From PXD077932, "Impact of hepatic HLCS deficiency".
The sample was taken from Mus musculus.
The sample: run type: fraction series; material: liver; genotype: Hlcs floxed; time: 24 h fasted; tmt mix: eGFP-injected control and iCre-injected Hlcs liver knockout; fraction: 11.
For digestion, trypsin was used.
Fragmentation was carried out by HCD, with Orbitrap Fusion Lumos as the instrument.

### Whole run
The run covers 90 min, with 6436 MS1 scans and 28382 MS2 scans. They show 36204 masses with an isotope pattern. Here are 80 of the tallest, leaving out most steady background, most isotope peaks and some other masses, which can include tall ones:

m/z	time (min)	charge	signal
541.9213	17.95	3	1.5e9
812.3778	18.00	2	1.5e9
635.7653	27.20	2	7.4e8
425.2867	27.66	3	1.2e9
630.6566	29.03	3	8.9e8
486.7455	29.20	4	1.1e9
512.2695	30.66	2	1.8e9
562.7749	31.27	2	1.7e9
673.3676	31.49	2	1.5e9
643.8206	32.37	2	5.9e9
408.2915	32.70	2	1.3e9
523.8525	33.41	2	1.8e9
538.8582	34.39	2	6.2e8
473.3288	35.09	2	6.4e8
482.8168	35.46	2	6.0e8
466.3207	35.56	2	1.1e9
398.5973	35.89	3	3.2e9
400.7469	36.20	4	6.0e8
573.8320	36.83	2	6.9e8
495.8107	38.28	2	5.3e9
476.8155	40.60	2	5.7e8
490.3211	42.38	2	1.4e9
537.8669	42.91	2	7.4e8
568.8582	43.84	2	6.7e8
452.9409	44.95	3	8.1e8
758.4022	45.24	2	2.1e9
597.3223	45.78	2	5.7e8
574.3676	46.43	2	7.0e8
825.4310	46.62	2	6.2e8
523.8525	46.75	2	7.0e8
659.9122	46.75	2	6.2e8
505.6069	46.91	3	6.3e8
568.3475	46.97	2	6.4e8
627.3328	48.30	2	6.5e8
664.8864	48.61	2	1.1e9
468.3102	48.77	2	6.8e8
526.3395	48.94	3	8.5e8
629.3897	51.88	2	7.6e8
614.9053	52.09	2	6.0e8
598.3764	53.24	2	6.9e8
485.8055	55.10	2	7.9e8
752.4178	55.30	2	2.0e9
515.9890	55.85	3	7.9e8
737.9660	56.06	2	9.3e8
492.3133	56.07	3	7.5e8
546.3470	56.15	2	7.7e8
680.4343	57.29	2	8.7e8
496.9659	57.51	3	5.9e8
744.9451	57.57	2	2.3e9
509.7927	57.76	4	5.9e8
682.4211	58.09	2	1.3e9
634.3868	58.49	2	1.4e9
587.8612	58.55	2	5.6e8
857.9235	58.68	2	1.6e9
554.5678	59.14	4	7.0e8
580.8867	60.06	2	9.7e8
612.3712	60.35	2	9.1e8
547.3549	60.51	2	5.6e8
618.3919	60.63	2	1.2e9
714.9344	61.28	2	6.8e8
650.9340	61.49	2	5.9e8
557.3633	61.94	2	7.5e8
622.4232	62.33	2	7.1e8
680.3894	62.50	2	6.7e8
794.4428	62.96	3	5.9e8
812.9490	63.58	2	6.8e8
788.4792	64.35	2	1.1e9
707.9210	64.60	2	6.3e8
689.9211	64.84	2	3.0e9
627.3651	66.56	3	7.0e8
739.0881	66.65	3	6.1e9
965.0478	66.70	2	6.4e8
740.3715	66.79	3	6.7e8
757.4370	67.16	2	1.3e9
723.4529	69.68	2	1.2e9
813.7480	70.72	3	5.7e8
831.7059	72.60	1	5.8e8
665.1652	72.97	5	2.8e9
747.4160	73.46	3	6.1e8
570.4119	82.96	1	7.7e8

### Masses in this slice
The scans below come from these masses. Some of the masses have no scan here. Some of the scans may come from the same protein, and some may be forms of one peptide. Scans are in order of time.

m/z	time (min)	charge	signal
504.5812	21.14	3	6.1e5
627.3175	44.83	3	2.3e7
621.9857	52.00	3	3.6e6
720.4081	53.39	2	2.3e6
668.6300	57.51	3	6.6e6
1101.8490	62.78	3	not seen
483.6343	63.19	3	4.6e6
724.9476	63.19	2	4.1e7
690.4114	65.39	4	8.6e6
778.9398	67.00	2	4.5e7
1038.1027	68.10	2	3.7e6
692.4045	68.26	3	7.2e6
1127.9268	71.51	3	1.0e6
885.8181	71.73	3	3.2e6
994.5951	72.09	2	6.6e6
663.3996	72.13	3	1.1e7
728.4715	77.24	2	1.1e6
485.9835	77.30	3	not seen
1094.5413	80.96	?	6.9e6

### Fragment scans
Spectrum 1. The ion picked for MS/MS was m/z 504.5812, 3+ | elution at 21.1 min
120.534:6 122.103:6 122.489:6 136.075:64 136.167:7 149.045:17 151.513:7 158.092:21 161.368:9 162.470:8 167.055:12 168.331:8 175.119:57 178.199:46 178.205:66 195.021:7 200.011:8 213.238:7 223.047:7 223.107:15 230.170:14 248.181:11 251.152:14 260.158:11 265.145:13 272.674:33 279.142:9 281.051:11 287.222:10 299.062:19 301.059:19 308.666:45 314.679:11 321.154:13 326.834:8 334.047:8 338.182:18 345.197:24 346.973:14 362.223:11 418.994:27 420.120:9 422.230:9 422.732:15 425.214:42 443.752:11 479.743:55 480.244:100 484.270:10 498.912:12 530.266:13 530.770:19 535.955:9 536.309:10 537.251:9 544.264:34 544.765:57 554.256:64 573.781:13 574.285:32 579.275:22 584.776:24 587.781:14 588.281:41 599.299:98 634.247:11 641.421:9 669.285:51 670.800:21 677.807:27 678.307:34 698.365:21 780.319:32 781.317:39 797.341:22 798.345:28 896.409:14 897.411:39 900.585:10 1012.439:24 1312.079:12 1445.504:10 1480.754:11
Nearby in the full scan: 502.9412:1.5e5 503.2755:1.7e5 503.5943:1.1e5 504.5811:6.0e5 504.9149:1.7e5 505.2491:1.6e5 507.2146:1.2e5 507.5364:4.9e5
Best hit: [+229.1629]-DRDVQDESYR
How sure: 99%
Not ruled out: none in contention
What each peak is: y1 = 175.119 | y2 = 338.182 | y3 = 425.214 | y4 = 554.256 | y5 = 669.285 | y6 = 797.341 | y7 = 896.409 | b1 = 345.197 | b2^2 = 251.152 | b3^2 = 308.666 | b5^2 = 422.230 | b6^2 = 479.743 | b7^2 = 544.264 | b8^2 = 587.781 | y1-NH3 = 158.092 | y2-NH3 = 321.154 | y6-NH3 = 780.319 | b2-NH3 = 484.270 | b3-NH3 = 599.299 | b4-NH3 = 698.365 | Imm-Y = 136.075 | tag ion = 230.170

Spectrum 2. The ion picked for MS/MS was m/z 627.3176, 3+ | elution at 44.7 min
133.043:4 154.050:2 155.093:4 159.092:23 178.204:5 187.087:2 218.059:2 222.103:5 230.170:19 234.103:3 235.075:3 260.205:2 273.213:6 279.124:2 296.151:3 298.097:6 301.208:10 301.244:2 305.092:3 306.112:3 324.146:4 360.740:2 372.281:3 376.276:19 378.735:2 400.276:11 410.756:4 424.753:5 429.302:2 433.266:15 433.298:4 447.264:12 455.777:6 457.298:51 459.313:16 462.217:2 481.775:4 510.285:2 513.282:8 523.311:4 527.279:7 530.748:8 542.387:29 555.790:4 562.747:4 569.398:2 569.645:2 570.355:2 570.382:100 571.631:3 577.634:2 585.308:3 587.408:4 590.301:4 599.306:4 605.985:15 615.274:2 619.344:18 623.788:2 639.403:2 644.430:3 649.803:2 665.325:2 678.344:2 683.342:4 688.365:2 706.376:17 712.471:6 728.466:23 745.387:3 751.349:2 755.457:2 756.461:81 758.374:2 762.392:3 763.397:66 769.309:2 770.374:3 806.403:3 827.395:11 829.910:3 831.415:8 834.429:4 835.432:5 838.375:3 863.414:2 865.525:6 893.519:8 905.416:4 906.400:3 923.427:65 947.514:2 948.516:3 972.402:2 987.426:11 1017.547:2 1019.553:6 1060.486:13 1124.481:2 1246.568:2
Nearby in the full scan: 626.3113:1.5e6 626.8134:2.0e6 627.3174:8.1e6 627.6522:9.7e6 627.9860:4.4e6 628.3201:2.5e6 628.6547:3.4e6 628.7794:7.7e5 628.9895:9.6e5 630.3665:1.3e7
Best hit: [+229.1629]-AVGIWHC[+57.0215]GSC[+57.0215]M[+15.9949]K[+229.1629]
How sure: 99%
Not ruled out: none in contention
What each peak is: y1 = 376.276 | y2 = 523.311 | y3 = 683.342 | y4 = 770.374 | y5 = 827.395 | y6 = 987.426 | y7 = 1124.481 | y7^2 = 562.747 | b1 = 301.208 | b2 = 400.276 | b3 = 457.298 | b4 = 570.382 | b5 = 756.461 | b6 = 893.519 | b6^2 = 447.264 | b7^2 = 527.279 | b8^2 = 555.790 | b9^2 = 599.306 | y2-CH4SO = 459.313 | y3-CH4SO = 619.344 | y4-CH4SO = 706.376 | y5-CH4SO = 763.397 | y6-CH4SO = 923.427 | y7-CH4SO = 1060.486 | y7-CH4SO^2 = 530.748 | y8-CH4SO = 1246.568 | b9-H2O^2 = 590.301 | a1 = 273.213 | a2 = 372.281 | a3 = 429.302 | a4 = 542.387 | a5 = 728.466 | a6 = 865.525 | precursor-CH4SO^3 = 605.985 | internal-C[+57.0215]G = 218.059 | internal-WH-CO = 296.151 | internal-HC[+57.0215] = 298.097 | internal-C[+57.0215]GS = 305.092 | internal-WH = 324.146 | Imm-C(cam) = 133.043 | Imm-W = 159.092 | tag ion = 230.170

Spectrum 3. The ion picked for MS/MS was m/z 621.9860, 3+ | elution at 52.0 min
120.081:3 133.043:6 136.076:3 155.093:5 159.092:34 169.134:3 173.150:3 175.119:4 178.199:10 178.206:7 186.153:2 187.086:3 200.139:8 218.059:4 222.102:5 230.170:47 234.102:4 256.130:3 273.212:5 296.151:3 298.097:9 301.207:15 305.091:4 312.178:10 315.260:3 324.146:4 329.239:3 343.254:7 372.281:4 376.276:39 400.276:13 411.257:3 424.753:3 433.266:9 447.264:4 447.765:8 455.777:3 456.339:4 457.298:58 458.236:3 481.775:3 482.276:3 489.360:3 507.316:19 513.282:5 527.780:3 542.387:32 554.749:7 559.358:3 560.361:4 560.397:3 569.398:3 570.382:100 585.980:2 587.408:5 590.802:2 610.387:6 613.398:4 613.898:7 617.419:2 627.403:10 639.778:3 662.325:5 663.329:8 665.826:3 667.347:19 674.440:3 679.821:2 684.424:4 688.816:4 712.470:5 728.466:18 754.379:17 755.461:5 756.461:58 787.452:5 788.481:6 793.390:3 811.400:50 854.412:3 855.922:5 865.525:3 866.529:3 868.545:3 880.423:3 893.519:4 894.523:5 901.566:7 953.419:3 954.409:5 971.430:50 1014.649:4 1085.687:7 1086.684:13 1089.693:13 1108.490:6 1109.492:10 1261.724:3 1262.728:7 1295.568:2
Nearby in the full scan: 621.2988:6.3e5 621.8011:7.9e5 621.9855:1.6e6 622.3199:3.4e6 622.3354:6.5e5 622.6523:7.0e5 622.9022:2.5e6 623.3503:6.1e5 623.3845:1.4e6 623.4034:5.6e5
Against scan 2, the neutral mass is about 15.99 Da lighter. The peaks in common include that scan's b1, b2, b3, b4, b5, b6, b6^2 and y1. Moved by the same mass: scan 2's y2 to 507.316, y3 to 667.347, y4 to 754.379, y5 to 811.400, y6 to 971.430.
Best hit: [+229.1629]-AVGIWHC[+57.0215]GSC[+57.0215]MK[+229.1629]
How sure: 99%
Not ruled out: none in contention
What each peak is: y1 = 376.276 | y2 = 507.316 | y3 = 667.347 | y4 = 754.379 | y5 = 811.400 | y6 = 971.430 | y7 = 1108.490 | y7^2 = 554.749 | b1 = 301.207 | b2 = 400.276 | b3 = 457.298 | b4 = 570.382 | b5 = 756.461 | b6 = 893.519 | b6^2 = 447.264 | y5-H2O = 793.390 | y6-H2O = 953.419 | y6-NH3 = 954.409 | a1 = 273.212 | a2 = 372.281 | a4 = 542.387 | a5 = 728.466 | a6 = 865.525 | internal-C[+57.0215]G = 218.059 | internal-WH-CO = 296.151 | internal-HC[+57.0215] = 298.097 | internal-C[+57.0215]GS = 305.091 | internal-WH = 324.146 | Imm-C(cam) = 133.043 | Imm-W = 159.092 | tag ion = 230.170

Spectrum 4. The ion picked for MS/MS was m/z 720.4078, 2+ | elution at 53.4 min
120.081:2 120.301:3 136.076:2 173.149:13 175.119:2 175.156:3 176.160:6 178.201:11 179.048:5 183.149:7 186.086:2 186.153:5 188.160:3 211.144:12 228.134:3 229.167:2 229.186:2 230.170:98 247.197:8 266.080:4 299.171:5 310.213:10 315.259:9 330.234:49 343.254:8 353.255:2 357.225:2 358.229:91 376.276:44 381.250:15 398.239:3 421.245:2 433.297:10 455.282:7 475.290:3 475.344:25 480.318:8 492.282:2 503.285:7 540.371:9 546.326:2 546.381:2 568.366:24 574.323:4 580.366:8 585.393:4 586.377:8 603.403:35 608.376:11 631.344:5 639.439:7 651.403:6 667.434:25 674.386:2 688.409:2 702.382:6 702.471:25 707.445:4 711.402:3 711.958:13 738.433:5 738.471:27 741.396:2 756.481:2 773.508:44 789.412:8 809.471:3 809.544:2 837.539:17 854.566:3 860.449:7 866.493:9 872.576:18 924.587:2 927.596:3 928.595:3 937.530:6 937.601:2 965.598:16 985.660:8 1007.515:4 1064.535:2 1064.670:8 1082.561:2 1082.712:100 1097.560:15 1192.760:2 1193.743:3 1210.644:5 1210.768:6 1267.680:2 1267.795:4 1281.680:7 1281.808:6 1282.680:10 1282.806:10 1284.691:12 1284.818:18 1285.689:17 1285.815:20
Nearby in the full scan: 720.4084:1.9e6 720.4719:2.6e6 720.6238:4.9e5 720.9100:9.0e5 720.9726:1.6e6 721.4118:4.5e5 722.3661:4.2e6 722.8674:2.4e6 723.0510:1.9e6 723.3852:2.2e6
Best hit: [+229.1629]-IC[+57.0215]AGASAFGK[+229.1629]
How sure: 99%
Not ruled out: none in contention
What each peak is: y1 = 376.276 | y2 = 433.297 | y3 = 580.366 | y4 = 651.403 | y5 = 738.433 | y6 = 809.471 | y7 = 866.493 | y8 = 937.530 | y9 = 1097.560 | b1 = 343.254 | b2 = 503.285 | b3 = 574.323 | b4 = 631.344 | b5 = 702.382 | b6 = 789.412 | b7 = 860.449 | b8 = 1007.515 | b9 = 1064.535 | a1 = 315.259 | a2 = 475.290 | a3 = 546.326 | a5 = 674.386 | precursor-H2O^2 = 711.402 | Imm-F = 120.081 | tag ion = 230.170

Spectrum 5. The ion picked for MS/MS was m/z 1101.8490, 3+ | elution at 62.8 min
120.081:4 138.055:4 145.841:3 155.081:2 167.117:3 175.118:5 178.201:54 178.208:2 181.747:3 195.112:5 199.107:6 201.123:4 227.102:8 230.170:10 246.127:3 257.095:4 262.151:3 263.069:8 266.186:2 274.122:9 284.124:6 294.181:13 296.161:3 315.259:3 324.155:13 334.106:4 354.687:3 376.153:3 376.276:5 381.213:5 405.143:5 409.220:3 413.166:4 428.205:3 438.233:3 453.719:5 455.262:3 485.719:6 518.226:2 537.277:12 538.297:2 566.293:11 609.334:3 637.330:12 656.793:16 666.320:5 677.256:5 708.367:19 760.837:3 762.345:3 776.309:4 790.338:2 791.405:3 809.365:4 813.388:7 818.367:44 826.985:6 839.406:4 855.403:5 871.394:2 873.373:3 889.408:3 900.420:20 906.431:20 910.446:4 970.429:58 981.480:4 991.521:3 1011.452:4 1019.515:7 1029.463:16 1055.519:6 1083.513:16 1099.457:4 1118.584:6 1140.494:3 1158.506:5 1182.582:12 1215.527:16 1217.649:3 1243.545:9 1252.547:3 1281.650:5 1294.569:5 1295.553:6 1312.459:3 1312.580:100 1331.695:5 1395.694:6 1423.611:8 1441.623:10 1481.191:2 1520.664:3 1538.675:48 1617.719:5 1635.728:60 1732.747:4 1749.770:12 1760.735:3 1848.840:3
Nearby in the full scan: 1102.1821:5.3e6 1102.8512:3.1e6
Best hit: LC[+57.0215]PPVSGQAAM[+15.9949]DIVVNPPEPGEESFEQFSR
How sure: 99%
Not ruled out: none in contention
What each peak is: y1 = 175.118 | y2 = 262.151 | y3 = 409.220 | y4 = 537.277 | y5 = 666.320 | y6 = 813.388 | y7 = 900.420 | y8 = 1029.463 | y9 = 1158.506 | y10 = 1215.527 | y11 = 1312.580 | y11^2 = 656.793 | y12 = 1441.623 | y13 = 1538.675 | y14 = 1635.728 | y14^2 = 818.367 | y15 = 1749.770 | y16 = 1848.840 | b2 = 274.122 | b8 = 839.406 | b9 = 910.446 | b10 = 981.480 | b12 = 1243.545 | y8-H2O = 1011.452 | y9-H2O = 1140.494 | y11-H2O = 1294.569 | y11-NH3 = 1295.553 | y12-H2O = 1423.611 | y13-H2O = 1520.664 | y13-H2O^2 = 760.837 | y14-H2O = 1617.719 | y14-H2O^2 = 809.365 | y15-NH3 = 1732.747 | a2 = 246.127 | internal-PG = 155.081 | internal-PP-CO = 167.117 | internal-PP = 195.112 | internal-PE-CO = 199.107 | internal-PE = 227.102 | internal-M[+15.9949]D = 263.069 | internal-EPG = 284.124 | internal-PPV = 294.181 | internal-PPE = 324.155 | internal-AM[+15.9949]D = 334.106 | internal-M[+15.9949]DI = 376.153 | internal-PPVS = 381.213 | internal-AAM[+15.9949]D = 405.143 | internal-EPGE = 413.166 | internal-PPVSG = 438.233 | internal-PPVSGQ = 566.293 | Imm-F = 120.081

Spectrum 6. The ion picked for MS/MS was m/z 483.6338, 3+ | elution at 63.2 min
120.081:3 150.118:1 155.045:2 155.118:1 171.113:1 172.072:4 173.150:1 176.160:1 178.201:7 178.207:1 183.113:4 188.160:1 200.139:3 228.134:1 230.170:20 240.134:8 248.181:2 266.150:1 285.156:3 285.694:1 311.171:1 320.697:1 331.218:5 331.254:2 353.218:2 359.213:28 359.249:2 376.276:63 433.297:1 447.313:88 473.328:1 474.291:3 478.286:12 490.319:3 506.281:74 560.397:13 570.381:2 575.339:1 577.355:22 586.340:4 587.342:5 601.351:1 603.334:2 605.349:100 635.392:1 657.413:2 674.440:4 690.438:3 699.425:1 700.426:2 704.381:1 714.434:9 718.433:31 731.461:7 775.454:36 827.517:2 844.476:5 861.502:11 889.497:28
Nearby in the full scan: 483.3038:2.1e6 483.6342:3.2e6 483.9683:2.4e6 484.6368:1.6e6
Best hit: [+229.1629]-EFVLGNLAK[+229.1629]
How sure: 99%
Not ruled out: none in contention
What each peak is: y1 = 376.276 | y2 = 447.313 | y3 = 560.397 | y4 = 674.440 | y5 = 731.461 | b1 = 359.213 | b2 = 506.281 | b3 = 605.349 | b4 = 718.433 | b5 = 775.454 | b6 = 889.497 | y1-NH3 = 359.249 | y4-NH3 = 657.413 | y5-NH3 = 714.434 | y6-NH3 = 827.517 | b3-H2O = 587.342 | b4-H2O = 700.426 | a1 = 331.218 | a2 = 478.286 | a3 = 577.355 | a4 = 690.438 | a6 = 861.502 | internal-LG = 171.113 | internal-GN = 172.072 | internal-NL-CO = 200.139 | internal-NL = 228.134 | internal-LGN = 285.156 | Imm-F = 120.081 | tag ion = 230.170

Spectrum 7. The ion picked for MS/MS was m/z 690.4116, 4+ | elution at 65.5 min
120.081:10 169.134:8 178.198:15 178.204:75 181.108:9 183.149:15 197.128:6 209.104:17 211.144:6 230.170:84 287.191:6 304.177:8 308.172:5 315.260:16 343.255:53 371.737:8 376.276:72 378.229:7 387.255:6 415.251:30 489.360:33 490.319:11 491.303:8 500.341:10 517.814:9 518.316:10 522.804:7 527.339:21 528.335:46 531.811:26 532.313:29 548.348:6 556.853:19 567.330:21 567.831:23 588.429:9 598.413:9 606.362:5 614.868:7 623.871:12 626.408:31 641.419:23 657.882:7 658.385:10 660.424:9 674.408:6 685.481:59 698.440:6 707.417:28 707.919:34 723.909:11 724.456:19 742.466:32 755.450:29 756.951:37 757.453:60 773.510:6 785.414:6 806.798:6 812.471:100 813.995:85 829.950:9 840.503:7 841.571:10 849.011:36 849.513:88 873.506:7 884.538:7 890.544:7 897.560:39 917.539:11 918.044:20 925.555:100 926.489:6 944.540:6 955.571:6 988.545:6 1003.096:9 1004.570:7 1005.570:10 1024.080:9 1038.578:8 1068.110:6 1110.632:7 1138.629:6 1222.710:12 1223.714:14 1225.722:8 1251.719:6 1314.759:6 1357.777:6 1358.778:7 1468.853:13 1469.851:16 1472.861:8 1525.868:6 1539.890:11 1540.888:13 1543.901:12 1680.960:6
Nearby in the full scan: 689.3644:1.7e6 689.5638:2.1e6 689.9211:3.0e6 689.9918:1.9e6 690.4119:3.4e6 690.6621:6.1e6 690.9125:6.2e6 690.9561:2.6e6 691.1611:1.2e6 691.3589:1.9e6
Best hit: [+229.1629]-LPSVEGLHAIVVSDRDGVPVIK[+229.1629]
How sure: 99%
Not ruled out: none in contention
What each peak is: y1 = 376.276 | y2 = 489.360 | y3 = 588.429 | y4 = 685.481 | y6 = 841.571 | y8^2 = 556.853 | y10 = 1314.759 | y10^2 = 657.882 | y11^2 = 707.417 | y12^2 = 756.951 | y14^2 = 849.011 | y15^2 = 917.539 | b1 = 343.255 | b3 = 527.339 | b4 = 626.408 | b5 = 755.450 | b6 = 812.471 | b7 = 925.555 | b8^2 = 531.811 | b9^2 = 567.330 | b10^2 = 623.871 | y14-NH3^2 = 840.503 | b8-H2O^2 = 522.804 | b10-H2O^2 = 614.868 | b13-H2O^2 = 757.453 | a1 = 315.260 | a4 = 598.413 | a7 = 897.560 | internal-VP-CO = 169.134 | internal-HA-CO = 181.108 | internal-VP = 197.128 | internal-HA = 209.104 | internal-GLH = 308.172 | tag ion = 230.170 | b8^2 13C = 532.313 | b9^2 13C = 567.831 | y10^2 13C = 658.385 | y11^2 13C = 707.919 | y15^2 13C = 918.044

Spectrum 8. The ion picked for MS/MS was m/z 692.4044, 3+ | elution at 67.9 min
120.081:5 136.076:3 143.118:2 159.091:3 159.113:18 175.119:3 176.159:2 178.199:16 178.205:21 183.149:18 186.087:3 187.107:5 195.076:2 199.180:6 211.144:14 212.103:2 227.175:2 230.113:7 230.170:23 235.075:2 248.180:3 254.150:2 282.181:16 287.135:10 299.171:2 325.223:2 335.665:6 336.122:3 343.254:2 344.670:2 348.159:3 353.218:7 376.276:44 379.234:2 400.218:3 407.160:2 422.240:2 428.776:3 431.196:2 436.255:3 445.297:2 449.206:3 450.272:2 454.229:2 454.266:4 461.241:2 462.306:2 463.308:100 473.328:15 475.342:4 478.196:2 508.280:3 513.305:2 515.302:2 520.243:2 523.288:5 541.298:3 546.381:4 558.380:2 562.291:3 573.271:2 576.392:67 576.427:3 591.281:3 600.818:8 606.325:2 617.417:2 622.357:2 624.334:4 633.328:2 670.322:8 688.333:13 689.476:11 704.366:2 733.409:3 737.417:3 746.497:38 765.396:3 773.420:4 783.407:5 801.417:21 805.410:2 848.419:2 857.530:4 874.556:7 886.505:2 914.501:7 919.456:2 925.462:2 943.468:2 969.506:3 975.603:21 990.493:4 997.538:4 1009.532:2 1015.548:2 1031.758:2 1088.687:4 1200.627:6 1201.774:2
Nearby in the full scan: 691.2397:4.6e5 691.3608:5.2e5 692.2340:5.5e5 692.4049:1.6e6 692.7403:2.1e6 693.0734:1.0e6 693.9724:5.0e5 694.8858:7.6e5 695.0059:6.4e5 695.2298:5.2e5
Best hit: SVPLAATSM[+15.9949]LITQGLISK[+229.1629]
How sure: 99%
Not ruled out: none in contention
What each peak is: y1 = 376.276 | y2 = 463.308 | y3 = 576.392 | y4 = 689.476 | y5 = 746.497 | y6 = 874.556 | y7 = 975.603 | y8 = 1088.687 | y9 = 1201.774 | b2 = 187.107 | y2-H2O = 445.297 | y3-H2O = 558.380 | y6-NH3 = 857.530 | y6-H2O^2 = 428.776 | b4-H2O = 379.234 | b5-H2O = 450.272 | b7-H2O = 622.357 | b10-H2O = 969.506 | a2 = 159.113 | internal-PL-CO = 183.149 | internal-QG = 186.087 | internal-LI-CO = 199.180 | internal-PL = 211.144 | internal-TQ-H2O = 212.103 | internal-LI = 227.175 | internal-TQ = 230.113 | internal-SM[+15.9949] = 235.075 | internal-PLA = 282.181 | internal-TQG = 287.135 | internal-QGL = 299.171 | internal-TSM[+15.9949] = 336.122 | internal-SM[+15.9949]L = 348.159 | internal-PLAA = 353.218 | internal-ITQG = 400.218 | internal-ATSM[+15.9949] = 407.160 | internal-TSM[+15.9949]L = 449.206 | internal-PLAAT = 454.266 | internal-SM[+15.9949]LI = 461.241 | internal-PLAATS = 541.298 | tag ion = 230.170

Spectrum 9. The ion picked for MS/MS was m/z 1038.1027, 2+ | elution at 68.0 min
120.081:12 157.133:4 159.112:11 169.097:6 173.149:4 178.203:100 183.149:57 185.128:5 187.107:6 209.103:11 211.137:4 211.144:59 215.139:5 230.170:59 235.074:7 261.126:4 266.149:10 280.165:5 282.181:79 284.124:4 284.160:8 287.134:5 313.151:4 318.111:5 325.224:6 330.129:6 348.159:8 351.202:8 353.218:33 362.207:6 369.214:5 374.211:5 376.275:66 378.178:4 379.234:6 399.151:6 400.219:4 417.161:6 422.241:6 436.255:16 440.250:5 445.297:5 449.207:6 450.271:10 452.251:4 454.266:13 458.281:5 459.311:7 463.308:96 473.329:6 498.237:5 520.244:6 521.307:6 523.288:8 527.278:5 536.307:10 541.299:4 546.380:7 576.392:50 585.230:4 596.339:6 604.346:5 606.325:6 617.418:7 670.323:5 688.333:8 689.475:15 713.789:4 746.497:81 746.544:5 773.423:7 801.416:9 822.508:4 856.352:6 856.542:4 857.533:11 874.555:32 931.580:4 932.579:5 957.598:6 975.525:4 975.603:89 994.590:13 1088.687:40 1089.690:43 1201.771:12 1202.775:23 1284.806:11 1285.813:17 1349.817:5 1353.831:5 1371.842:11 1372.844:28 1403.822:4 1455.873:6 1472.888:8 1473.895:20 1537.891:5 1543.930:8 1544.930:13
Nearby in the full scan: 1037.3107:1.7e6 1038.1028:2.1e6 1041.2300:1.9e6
Same neutral mass as scan 8, in a different charge state and at about the same time. The peaks in common include that scan's y2, y3, y4, y5, y6, y7, y8 and y9.
Best hit: SVPLAATSM[+15.9949]LITQGLISK[+229.1629]
How sure: 99%
Not ruled out: none in contention
What each peak is: y1 = 376.275 | y2 = 463.308 | y3 = 576.392 | y4 = 689.475 | y5 = 746.497 | y6 = 874.555 | y7 = 975.603 | y8 = 1088.687 | y9 = 1201.771 | y17^2 = 994.590 | b2 = 187.107 | b3 = 284.160 | y2-H2O = 445.297 | y6-H2O = 856.542 | y6-NH3 = 857.533 | y7-H2O = 957.598 | y10-CH4SO = 1284.806 | y11-CH4SO = 1371.842 | y12-CH4SO = 1472.888 | y13-CH4SO = 1543.930 | b2-H2O = 169.097 | b3-H2O = 266.149 | b4-H2O = 379.234 | b5-H2O = 450.271 | b6-H2O = 521.307 | a2 = 159.112 | internal-PLA = 282.181 | internal-TQG = 287.134 | internal-SM[+15.9949]L = 348.159 | internal-PLAA = 353.218 | internal-M[+15.9949]LI = 374.211 | internal-ITQG = 400.219 | internal-TSM[+15.9949]L = 449.207 | internal-PLAAT = 454.266 | internal-PLAATS = 541.299 | tag ion = 230.170 | y8 13C = 1089.690 | y10-CH4SO 13C = 1285.813 | y13-CH4SO 13C = 1544.930

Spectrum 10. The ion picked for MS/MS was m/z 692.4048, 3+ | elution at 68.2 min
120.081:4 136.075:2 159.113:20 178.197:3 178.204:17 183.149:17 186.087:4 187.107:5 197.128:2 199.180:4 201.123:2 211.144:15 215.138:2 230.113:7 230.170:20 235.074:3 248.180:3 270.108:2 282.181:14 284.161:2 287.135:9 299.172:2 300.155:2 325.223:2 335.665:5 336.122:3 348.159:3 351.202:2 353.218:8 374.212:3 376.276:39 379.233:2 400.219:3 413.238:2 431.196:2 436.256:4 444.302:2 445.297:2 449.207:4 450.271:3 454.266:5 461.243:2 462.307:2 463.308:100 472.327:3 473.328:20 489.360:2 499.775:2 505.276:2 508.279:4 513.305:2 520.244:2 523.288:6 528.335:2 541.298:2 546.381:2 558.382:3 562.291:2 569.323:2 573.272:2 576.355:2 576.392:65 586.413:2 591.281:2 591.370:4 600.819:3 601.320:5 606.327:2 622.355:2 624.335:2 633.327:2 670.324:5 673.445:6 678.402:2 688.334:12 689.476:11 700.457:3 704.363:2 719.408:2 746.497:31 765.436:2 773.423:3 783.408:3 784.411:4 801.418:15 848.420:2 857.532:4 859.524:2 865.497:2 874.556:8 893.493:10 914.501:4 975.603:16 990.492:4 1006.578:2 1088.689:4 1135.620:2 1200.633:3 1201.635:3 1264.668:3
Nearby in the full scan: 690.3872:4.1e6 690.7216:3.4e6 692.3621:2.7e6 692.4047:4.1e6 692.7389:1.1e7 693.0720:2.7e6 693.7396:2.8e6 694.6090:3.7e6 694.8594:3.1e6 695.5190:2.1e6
The same precursor as scan 8 and at about the same time. Shared peaks include scan 8's y1, y2, y3, y4, y5, y6, y7 and y8.
Best hit: SVPLAATSM[+15.9949]LITQGLISK[+229.1629]
How sure: 99%
Not ruled out: none in contention
What each peak is: y1 = 376.276 | y2 = 463.308 | y3 = 576.392 | y4 = 689.476 | y5 = 746.497 | y6 = 874.556 | y7 = 975.603 | y8 = 1088.689 | b2 = 187.107 | b3 = 284.161 | y2-H2O = 445.297 | y3-H2O = 558.382 | y6-NH3 = 857.532 | b4-H2O = 379.233 | b5-H2O = 450.271 | b7-H2O = 622.355 | a2 = 159.113 | internal-PL-CO = 183.149 | internal-QG = 186.087 | internal-VP = 197.128 | internal-IS = 201.123 | internal-PL = 211.144 | internal-IT = 215.138 | internal-TQ = 230.113 | internal-SM[+15.9949] = 235.074 | internal-PLA = 282.181 | internal-TQG = 287.135 | internal-QGL = 299.172 | internal-TSM[+15.9949] = 336.122 | internal-SM[+15.9949]L = 348.159 | internal-PLAA = 353.218 | internal-M[+15.9949]LI = 374.212 | internal-ITQG = 400.219 | internal-TSM[+15.9949]L = 449.207 | internal-PLAAT = 454.266 | internal-SM[+15.9949]LI = 461.243 | internal-PLAATS = 541.298 | tag ion = 230.170

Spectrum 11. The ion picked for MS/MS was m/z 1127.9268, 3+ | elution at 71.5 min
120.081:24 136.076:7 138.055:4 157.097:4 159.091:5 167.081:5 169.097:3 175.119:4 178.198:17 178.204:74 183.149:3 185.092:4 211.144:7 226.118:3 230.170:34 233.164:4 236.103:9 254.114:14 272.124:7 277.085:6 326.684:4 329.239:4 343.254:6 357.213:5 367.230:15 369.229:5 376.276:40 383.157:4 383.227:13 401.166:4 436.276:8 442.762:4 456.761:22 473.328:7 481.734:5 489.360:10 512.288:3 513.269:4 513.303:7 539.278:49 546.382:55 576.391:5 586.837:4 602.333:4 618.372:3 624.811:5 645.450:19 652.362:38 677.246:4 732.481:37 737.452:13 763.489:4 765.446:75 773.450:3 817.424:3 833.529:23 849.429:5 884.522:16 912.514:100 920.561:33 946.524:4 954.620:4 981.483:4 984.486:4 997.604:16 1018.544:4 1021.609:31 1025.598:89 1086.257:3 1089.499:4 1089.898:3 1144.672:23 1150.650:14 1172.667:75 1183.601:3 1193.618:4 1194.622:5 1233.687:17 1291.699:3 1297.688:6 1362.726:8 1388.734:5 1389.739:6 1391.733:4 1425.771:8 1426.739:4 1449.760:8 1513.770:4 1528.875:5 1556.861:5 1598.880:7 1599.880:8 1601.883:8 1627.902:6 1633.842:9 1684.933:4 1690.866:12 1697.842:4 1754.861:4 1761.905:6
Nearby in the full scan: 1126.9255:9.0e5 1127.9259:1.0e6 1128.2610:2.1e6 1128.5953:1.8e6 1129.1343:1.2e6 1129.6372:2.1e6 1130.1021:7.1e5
Best hit: [+229.1629]-HGDLLFLFPSSLAGPSSEM[+15.9949]ETSTSVGLK[+229.1629]
How sure: 99%
Not ruled out: none in contention
What each peak is: y1 = 376.276 | y2 = 489.360 | y3 = 546.382 | y4 = 645.450 | y5 = 732.481 | y6 = 833.529 | y7 = 920.561 | y8 = 1021.609 | y9 = 1150.650 | y10 = 1297.688 | y11 = 1426.739 | y12 = 1513.770 | y14 = 1697.842 | y14^2 = 849.429 | y15 = 1754.861 | b1 = 367.230 | b3 = 539.278 | b4 = 652.362 | b4^2 = 326.684 | b5 = 765.446 | b5^2 = 383.227 | b6 = 912.514 | b6^2 = 456.761 | b7 = 1025.598 | b7^2 = 513.303 | b8 = 1172.667 | b8^2 = 586.837 | b12 = 1556.861 | b13 = 1627.902 | b14 = 1684.933 | y10-CH4SO = 1233.687 | y11-CH4SO = 1362.726 | y12-CH4SO = 1449.760 | y14-CH4SO = 1633.842 | y14-CH4SO^2 = 817.424 | y15-CH4SO = 1690.866 | y16-CH4SO = 1761.905 | b11-H2O = 1425.771 | a5 = 737.452 | a6 = 884.522 | a7 = 997.604 | a8 = 1144.672 | a12 = 1528.875 | internal-VG = 157.097 | internal-PS-H2O = 167.081 | internal-PS = 185.092 | internal-AGP = 226.118 | internal-PSS-H2O = 254.114 | internal-PSS = 272.124 | internal-EM[+15.9949] = 277.085 | internal-SVGL = 357.213 | internal-PSSE = 401.166 | internal-PSSLAG = 513.269 | internal-PSSEM[+15.9949]E = 677.246 | Imm-F = 120.081 | tag ion = 230.170

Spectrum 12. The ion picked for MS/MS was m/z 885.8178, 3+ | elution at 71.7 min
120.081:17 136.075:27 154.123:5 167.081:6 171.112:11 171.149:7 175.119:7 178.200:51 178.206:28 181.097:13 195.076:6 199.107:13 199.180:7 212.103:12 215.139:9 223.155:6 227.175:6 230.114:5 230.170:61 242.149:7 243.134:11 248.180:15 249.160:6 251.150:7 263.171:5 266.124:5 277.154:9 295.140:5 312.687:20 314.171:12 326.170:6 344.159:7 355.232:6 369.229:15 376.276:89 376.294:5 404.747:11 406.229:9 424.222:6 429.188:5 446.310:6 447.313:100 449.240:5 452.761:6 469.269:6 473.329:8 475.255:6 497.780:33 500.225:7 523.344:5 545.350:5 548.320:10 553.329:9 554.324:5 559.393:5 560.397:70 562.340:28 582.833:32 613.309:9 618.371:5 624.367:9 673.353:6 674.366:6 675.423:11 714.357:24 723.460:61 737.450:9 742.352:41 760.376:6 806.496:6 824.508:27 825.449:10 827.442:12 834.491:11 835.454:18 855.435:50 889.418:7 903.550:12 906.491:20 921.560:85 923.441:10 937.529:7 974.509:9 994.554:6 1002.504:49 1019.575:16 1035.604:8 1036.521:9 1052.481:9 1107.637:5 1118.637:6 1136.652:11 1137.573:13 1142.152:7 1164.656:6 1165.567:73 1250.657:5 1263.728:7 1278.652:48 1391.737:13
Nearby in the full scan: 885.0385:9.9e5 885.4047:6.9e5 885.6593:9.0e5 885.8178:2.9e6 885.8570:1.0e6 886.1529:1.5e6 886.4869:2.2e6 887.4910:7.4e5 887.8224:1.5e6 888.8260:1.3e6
Best hit: LEAYQHLFYLLQTNPTYLAK[+229.1629]
How sure: 99%
Not ruled out: none in contention
What each peak is: y1 = 376.276 | y2 = 447.313 | y3 = 560.397 | y4 = 723.460 | y5 = 824.508 | y6 = 921.560 | y7 = 1035.604 | y8 = 1136.652 | b2 = 243.134 | b3 = 314.171 | b6 = 742.352 | b7 = 855.435 | b8 = 1002.504 | b9 = 1165.567 | b10 = 1278.652 | b11 = 1391.737 | y5-H2O = 806.496 | y6-H2O = 903.550 | y8-H2O = 1118.637 | a2 = 215.139 | a6 = 714.357 | a7 = 827.442 | a8 = 974.509 | a9 = 1137.573 | a10 = 1250.657 | internal-PT-CO = 171.112 | internal-PT-H2O = 181.097 | internal-PT = 199.107 | internal-LL-CO = 199.180 | internal-NP = 212.103 | internal-HL-CO = 223.155 | internal-LL = 227.175 | internal-QT = 230.114 | internal-LQ = 242.149 | internal-YL-CO = 249.160 | internal-HL = 251.150 | internal-QH = 266.124 | internal-YL = 277.154 | internal-QTN = 344.159 | internal-LLQ = 355.232 | internal-LFY = 424.222 | internal-YQH = 429.188 | internal-TYLA = 449.240 | internal-PTYL = 475.255 | internal-AYQH = 500.225 | Imm-F = 120.081 | Imm-Y = 136.075 | tag ion = 230.170

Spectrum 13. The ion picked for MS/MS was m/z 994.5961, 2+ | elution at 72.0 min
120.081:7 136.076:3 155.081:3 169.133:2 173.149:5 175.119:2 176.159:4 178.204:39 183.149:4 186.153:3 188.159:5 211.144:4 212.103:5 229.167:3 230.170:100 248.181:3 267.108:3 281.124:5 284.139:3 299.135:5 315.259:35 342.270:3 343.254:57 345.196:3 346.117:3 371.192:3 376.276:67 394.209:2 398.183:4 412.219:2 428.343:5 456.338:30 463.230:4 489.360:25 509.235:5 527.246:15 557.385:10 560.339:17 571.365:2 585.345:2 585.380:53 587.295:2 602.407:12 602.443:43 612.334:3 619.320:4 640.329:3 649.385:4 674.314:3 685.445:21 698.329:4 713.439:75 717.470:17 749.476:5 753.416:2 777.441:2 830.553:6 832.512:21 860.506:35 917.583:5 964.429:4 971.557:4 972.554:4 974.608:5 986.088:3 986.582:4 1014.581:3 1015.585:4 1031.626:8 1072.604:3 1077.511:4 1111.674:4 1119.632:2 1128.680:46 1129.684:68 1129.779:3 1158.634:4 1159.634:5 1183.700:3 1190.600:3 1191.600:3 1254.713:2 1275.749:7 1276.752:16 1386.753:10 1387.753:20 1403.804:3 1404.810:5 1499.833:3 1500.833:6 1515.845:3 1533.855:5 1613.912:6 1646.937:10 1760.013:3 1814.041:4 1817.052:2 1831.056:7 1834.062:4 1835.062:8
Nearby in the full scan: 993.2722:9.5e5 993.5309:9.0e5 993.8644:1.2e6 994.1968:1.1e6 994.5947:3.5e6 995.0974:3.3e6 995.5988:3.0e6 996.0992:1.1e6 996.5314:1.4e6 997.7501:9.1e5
Best hit: [+229.1629]-ILEQFPGGSIDLLK[+229.1629]
How sure: 99%
Not ruled out: none in contention
What each peak is: y1 = 376.276 | y2 = 489.360 | y3 = 602.443 | y4 = 717.470 | y5 = 830.553 | y6 = 917.583 | y7 = 974.608 | y8 = 1031.626 | y9 = 1128.680 | y10 = 1275.749 | y11 = 1403.804 | b1 = 343.254 | b2 = 456.338 | b3 = 585.380 | b4 = 713.439 | b5 = 860.506 | b7 = 1014.581 | b9 = 1158.634 | b11 = 1386.753 | b12 = 1499.833 | a1 = 315.259 | a2 = 428.343 | a3 = 557.385 | a4 = 685.445 | a5 = 832.512 | a7 = 986.582 | precursor-NH3^2 = 986.088 | internal-PG = 155.081 | internal-PGG = 212.103 | internal-PGGS = 299.135 | internal-LEQ = 371.192 | internal-PGGSI = 412.219 | internal-PGGSID = 527.246 | Imm-F = 120.081 | tag ion = 230.170 | b9 13C = 1159.634

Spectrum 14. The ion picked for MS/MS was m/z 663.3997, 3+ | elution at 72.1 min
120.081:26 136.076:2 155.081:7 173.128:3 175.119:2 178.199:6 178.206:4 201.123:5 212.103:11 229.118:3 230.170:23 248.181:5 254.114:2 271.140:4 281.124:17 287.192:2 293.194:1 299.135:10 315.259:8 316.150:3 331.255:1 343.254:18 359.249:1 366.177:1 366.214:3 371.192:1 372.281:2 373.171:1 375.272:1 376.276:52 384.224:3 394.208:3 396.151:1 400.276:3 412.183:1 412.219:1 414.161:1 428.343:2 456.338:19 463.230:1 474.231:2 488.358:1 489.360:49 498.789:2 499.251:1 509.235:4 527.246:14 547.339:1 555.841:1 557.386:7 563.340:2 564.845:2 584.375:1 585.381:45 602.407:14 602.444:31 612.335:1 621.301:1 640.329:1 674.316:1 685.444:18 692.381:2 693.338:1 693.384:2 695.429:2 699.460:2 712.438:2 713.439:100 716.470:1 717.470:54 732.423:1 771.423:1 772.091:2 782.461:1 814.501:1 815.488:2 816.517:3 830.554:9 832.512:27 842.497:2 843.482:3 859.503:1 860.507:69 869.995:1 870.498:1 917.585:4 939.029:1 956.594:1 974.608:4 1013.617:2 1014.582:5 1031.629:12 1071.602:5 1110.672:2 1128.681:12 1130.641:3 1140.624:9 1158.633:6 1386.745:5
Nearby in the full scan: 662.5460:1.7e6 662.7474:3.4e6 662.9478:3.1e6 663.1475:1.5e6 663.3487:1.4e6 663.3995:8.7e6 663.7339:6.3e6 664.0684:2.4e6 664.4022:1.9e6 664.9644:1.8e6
Same neutral mass as scan 13, at another charge and at about the same time. Shared peaks include scan 13's y2, y3, y4, y5, y6, y7, y8 and y9.
Best hit: [+229.1629]-ILEQFPGGSIDLLK[+229.1629]
How sure: 99%
Not ruled out: none in contention
What each peak is: y1 = 376.276 | y2 = 489.360 | y3 = 602.444 | y4 = 717.470 | y5 = 830.554 | y6 = 917.585 | y7 = 974.608 | y8 = 1031.629 | y9 = 1128.681 | y9^2 = 564.845 | b1 = 343.254 | b2 = 456.338 | b3 = 585.381 | b4 = 713.439 | b5 = 860.507 | b7 = 1014.582 | b8 = 1071.602 | b9 = 1158.633 | b11 = 1386.745 | y1-NH3 = 359.249 | y4-H2O = 699.460 | y7-H2O = 956.594 | y8-H2O = 1013.617 | y9-H2O = 1110.672 | y9-H2O^2 = 555.841 | b4-H2O = 695.429 | b5-H2O = 842.497 | b5-NH3 = 843.482 | b9-H2O = 1140.624 | a1 = 315.259 | a2 = 428.343 | a3 = 557.386 | a4 = 685.444 | a5 = 832.512 | a9 = 1130.641 | internal-PG = 155.081 | internal-SI-CO = 173.128 | internal-SI = 201.123 | internal-PGG = 212.103 | internal-ID = 229.118 | internal-PGGS = 299.135 | internal-SID = 316.150 | internal-LEQ = 371.192 | internal-GSID = 373.171 | internal-PGGSI = 412.219 | internal-PGGSID = 527.246 | Imm-F = 120.081 | tag ion = 230.170

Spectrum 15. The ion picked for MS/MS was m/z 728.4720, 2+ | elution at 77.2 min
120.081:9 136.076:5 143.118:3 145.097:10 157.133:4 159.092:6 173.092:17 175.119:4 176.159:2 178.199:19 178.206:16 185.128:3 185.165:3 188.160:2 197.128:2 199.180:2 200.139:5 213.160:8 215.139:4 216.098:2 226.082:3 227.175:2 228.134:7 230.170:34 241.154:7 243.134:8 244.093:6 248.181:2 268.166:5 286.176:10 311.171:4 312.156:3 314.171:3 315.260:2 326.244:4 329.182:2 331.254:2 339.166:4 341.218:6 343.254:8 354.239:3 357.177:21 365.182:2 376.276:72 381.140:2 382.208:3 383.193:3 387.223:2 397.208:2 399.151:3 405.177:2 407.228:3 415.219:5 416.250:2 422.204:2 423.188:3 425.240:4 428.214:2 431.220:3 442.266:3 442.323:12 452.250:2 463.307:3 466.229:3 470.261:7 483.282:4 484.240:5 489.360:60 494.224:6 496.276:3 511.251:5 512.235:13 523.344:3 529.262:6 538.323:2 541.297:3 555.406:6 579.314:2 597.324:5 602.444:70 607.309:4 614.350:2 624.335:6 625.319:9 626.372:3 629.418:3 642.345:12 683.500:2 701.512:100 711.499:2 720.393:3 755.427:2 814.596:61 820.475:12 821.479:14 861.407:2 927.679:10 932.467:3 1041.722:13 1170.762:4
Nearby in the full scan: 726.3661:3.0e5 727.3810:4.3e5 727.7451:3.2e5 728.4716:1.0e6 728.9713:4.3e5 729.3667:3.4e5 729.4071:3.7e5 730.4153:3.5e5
Best hit: TALENLIVLLK[+229.1629]
How sure: 99%
Not ruled out: none in contention
What each peak is: y1 = 376.276 | y2 = 489.360 | y3 = 602.444 | y4 = 701.512 | y5 = 814.596 | y6 = 927.679 | y7 = 1041.722 | y8 = 1170.762 | b2 = 173.092 | b3 = 286.176 | b4 = 415.219 | b5 = 529.262 | b6 = 642.345 | b7 = 755.427 | y4-H2O = 683.500 | b3-H2O = 268.166 | b4-H2O = 397.208 | b5-H2O = 511.251 | b5-NH3 = 512.235 | b6-H2O = 624.335 | b6-NH3 = 625.319 | a2 = 145.097 | a4 = 387.223 | a6 = 614.350 | internal-AL-CO = 157.133 | internal-AL = 185.128 | internal-IV-CO = 185.165 | internal-LI-CO = 199.180 | internal-NL-CO = 200.139 | internal-IV = 213.160 | internal-LE-CO = 215.139 | internal-EN-CO = 216.098 | internal-EN-H2O = 226.082 | internal-LI = 227.175 | internal-NL = 228.134 | internal-LE = 243.134 | internal-EN = 244.093 | internal-ALE = 314.171 | internal-LIV = 326.244 | internal-LEN-H2O = 339.166 | internal-NLI = 341.218 | internal-LEN = 357.177 | internal-ALEN = 428.214 | internal-LENL = 470.261 | tag ion = 230.170

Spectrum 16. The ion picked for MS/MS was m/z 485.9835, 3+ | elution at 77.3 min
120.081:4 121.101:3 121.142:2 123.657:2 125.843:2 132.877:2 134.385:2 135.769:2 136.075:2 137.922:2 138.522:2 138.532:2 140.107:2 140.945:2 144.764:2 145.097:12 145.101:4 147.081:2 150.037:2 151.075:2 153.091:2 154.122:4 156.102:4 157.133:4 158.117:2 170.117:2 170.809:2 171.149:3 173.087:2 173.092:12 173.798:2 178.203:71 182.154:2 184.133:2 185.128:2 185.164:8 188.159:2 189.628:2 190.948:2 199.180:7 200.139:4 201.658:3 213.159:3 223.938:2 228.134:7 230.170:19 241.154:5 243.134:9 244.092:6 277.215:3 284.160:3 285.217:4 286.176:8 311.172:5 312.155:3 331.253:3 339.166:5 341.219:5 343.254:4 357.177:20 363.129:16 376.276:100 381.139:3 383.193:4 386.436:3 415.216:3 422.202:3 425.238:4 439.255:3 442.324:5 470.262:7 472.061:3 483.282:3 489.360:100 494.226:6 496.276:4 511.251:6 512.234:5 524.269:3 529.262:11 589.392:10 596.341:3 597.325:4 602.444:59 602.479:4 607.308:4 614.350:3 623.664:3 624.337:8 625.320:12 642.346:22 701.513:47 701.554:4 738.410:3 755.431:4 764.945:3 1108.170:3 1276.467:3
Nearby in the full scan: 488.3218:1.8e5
The same neutral mass as scan 15, at another charge and at about the same time. Shared peaks include scan 15's b4, b5, b6, b7, y1, y2, y3 and y4.
Best hit: TALENLIVLLK[+229.1629]
How sure: 99%
Not ruled out: none in contention
What each peak is: y1 = 376.276 | y2 = 489.360 | y3 = 602.444 | y4 = 701.513 | b2 = 173.092 | b3 = 286.176 | b4 = 415.216 | b5 = 529.262 | b6 = 642.346 | b7 = 755.431 | b5-H2O = 511.251 | b5-NH3 = 512.234 | b6-H2O = 624.337 | b6-NH3 = 625.320 | b7-NH3 = 738.410 | a2 = 145.097 | a6 = 614.350 | internal-AL-CO = 157.133 | internal-AL = 185.128 | internal-IV-CO = 185.164 | internal-NL-CO = 200.139 | internal-IV = 213.159 | internal-NL = 228.134 | internal-LE = 243.134 | internal-EN = 244.092 | internal-LEN-H2O = 339.166 | internal-NLI = 341.219 | internal-LEN = 357.177 | internal-LENL = 470.262 | tag ion = 230.170

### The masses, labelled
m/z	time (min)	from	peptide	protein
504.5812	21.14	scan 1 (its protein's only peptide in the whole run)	[+229.1629]-DRDVQDESYR	Pus1 (rests on one peptide)
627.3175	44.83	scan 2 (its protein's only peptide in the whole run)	[+229.1629]-AVGIWHC[+57.0215]GSC[+57.0215]M[+15.9949]K[+229.1629]	Rpl37a (rests on one peptide)
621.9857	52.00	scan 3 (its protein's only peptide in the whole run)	[+229.1629]-AVGIWHC[+57.0215]GSC[+57.0215]MK[+229.1629]	Rpl37a (rests on one peptide)
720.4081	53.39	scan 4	[+229.1629]-IC[+57.0215]AGASAFGK[+229.1629]	Etfa
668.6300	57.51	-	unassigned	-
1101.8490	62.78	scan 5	LC[+57.0215]PPVSGQAAM[+15.9949]DIVVNPPEPGEESFEQFSR	Gpt2
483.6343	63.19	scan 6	[+229.1629]-EFVLGNLAK[+229.1629]	Gpt2
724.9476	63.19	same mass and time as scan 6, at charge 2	[+229.1629]-EFVLGNLAK[+229.1629]	Gpt2
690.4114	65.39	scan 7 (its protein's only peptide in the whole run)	[+229.1629]-LPSVEGLHAIVVSDRDGVPVIK[+229.1629]	Lamtor3 (rests on one peptide)
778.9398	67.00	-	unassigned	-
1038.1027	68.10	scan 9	SVPLAATSM[+15.9949]LITQGLISK[+229.1629]	Ociad1
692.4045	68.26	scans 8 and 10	SVPLAATSM[+15.9949]LITQGLISK[+229.1629]	Ociad1
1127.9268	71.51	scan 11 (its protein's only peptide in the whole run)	[+229.1629]-HGDLLFLFPSSLAGPSSEM[+15.9949]ETSTSVGLK[+229.1629]	Nploc4 (rests on one peptide)
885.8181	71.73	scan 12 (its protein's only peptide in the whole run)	LEAYQHLFYLLQTNPTYLAK[+229.1629]	Iqgap1 (rests on one peptide)
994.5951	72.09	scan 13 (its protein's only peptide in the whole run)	[+229.1629]-ILEQFPGGSIDLLK[+229.1629]	Echdc1 (rests on one peptide)
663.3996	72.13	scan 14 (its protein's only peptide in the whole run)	[+229.1629]-ILEQFPGGSIDLLK[+229.1629]	Echdc1 (rests on one peptide)
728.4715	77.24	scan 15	TALENLIVLLK[+229.1629]	Hectd1
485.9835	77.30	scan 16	TALENLIVLLK[+229.1629]	Hectd1
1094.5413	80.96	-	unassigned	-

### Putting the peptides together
- Scans 5 and 6: 2 peptides of Alanine aminotransferase 2 (Gpt2, Q8BGT5). These scans cover residues 374-403 and 406-414 of its 522 residues.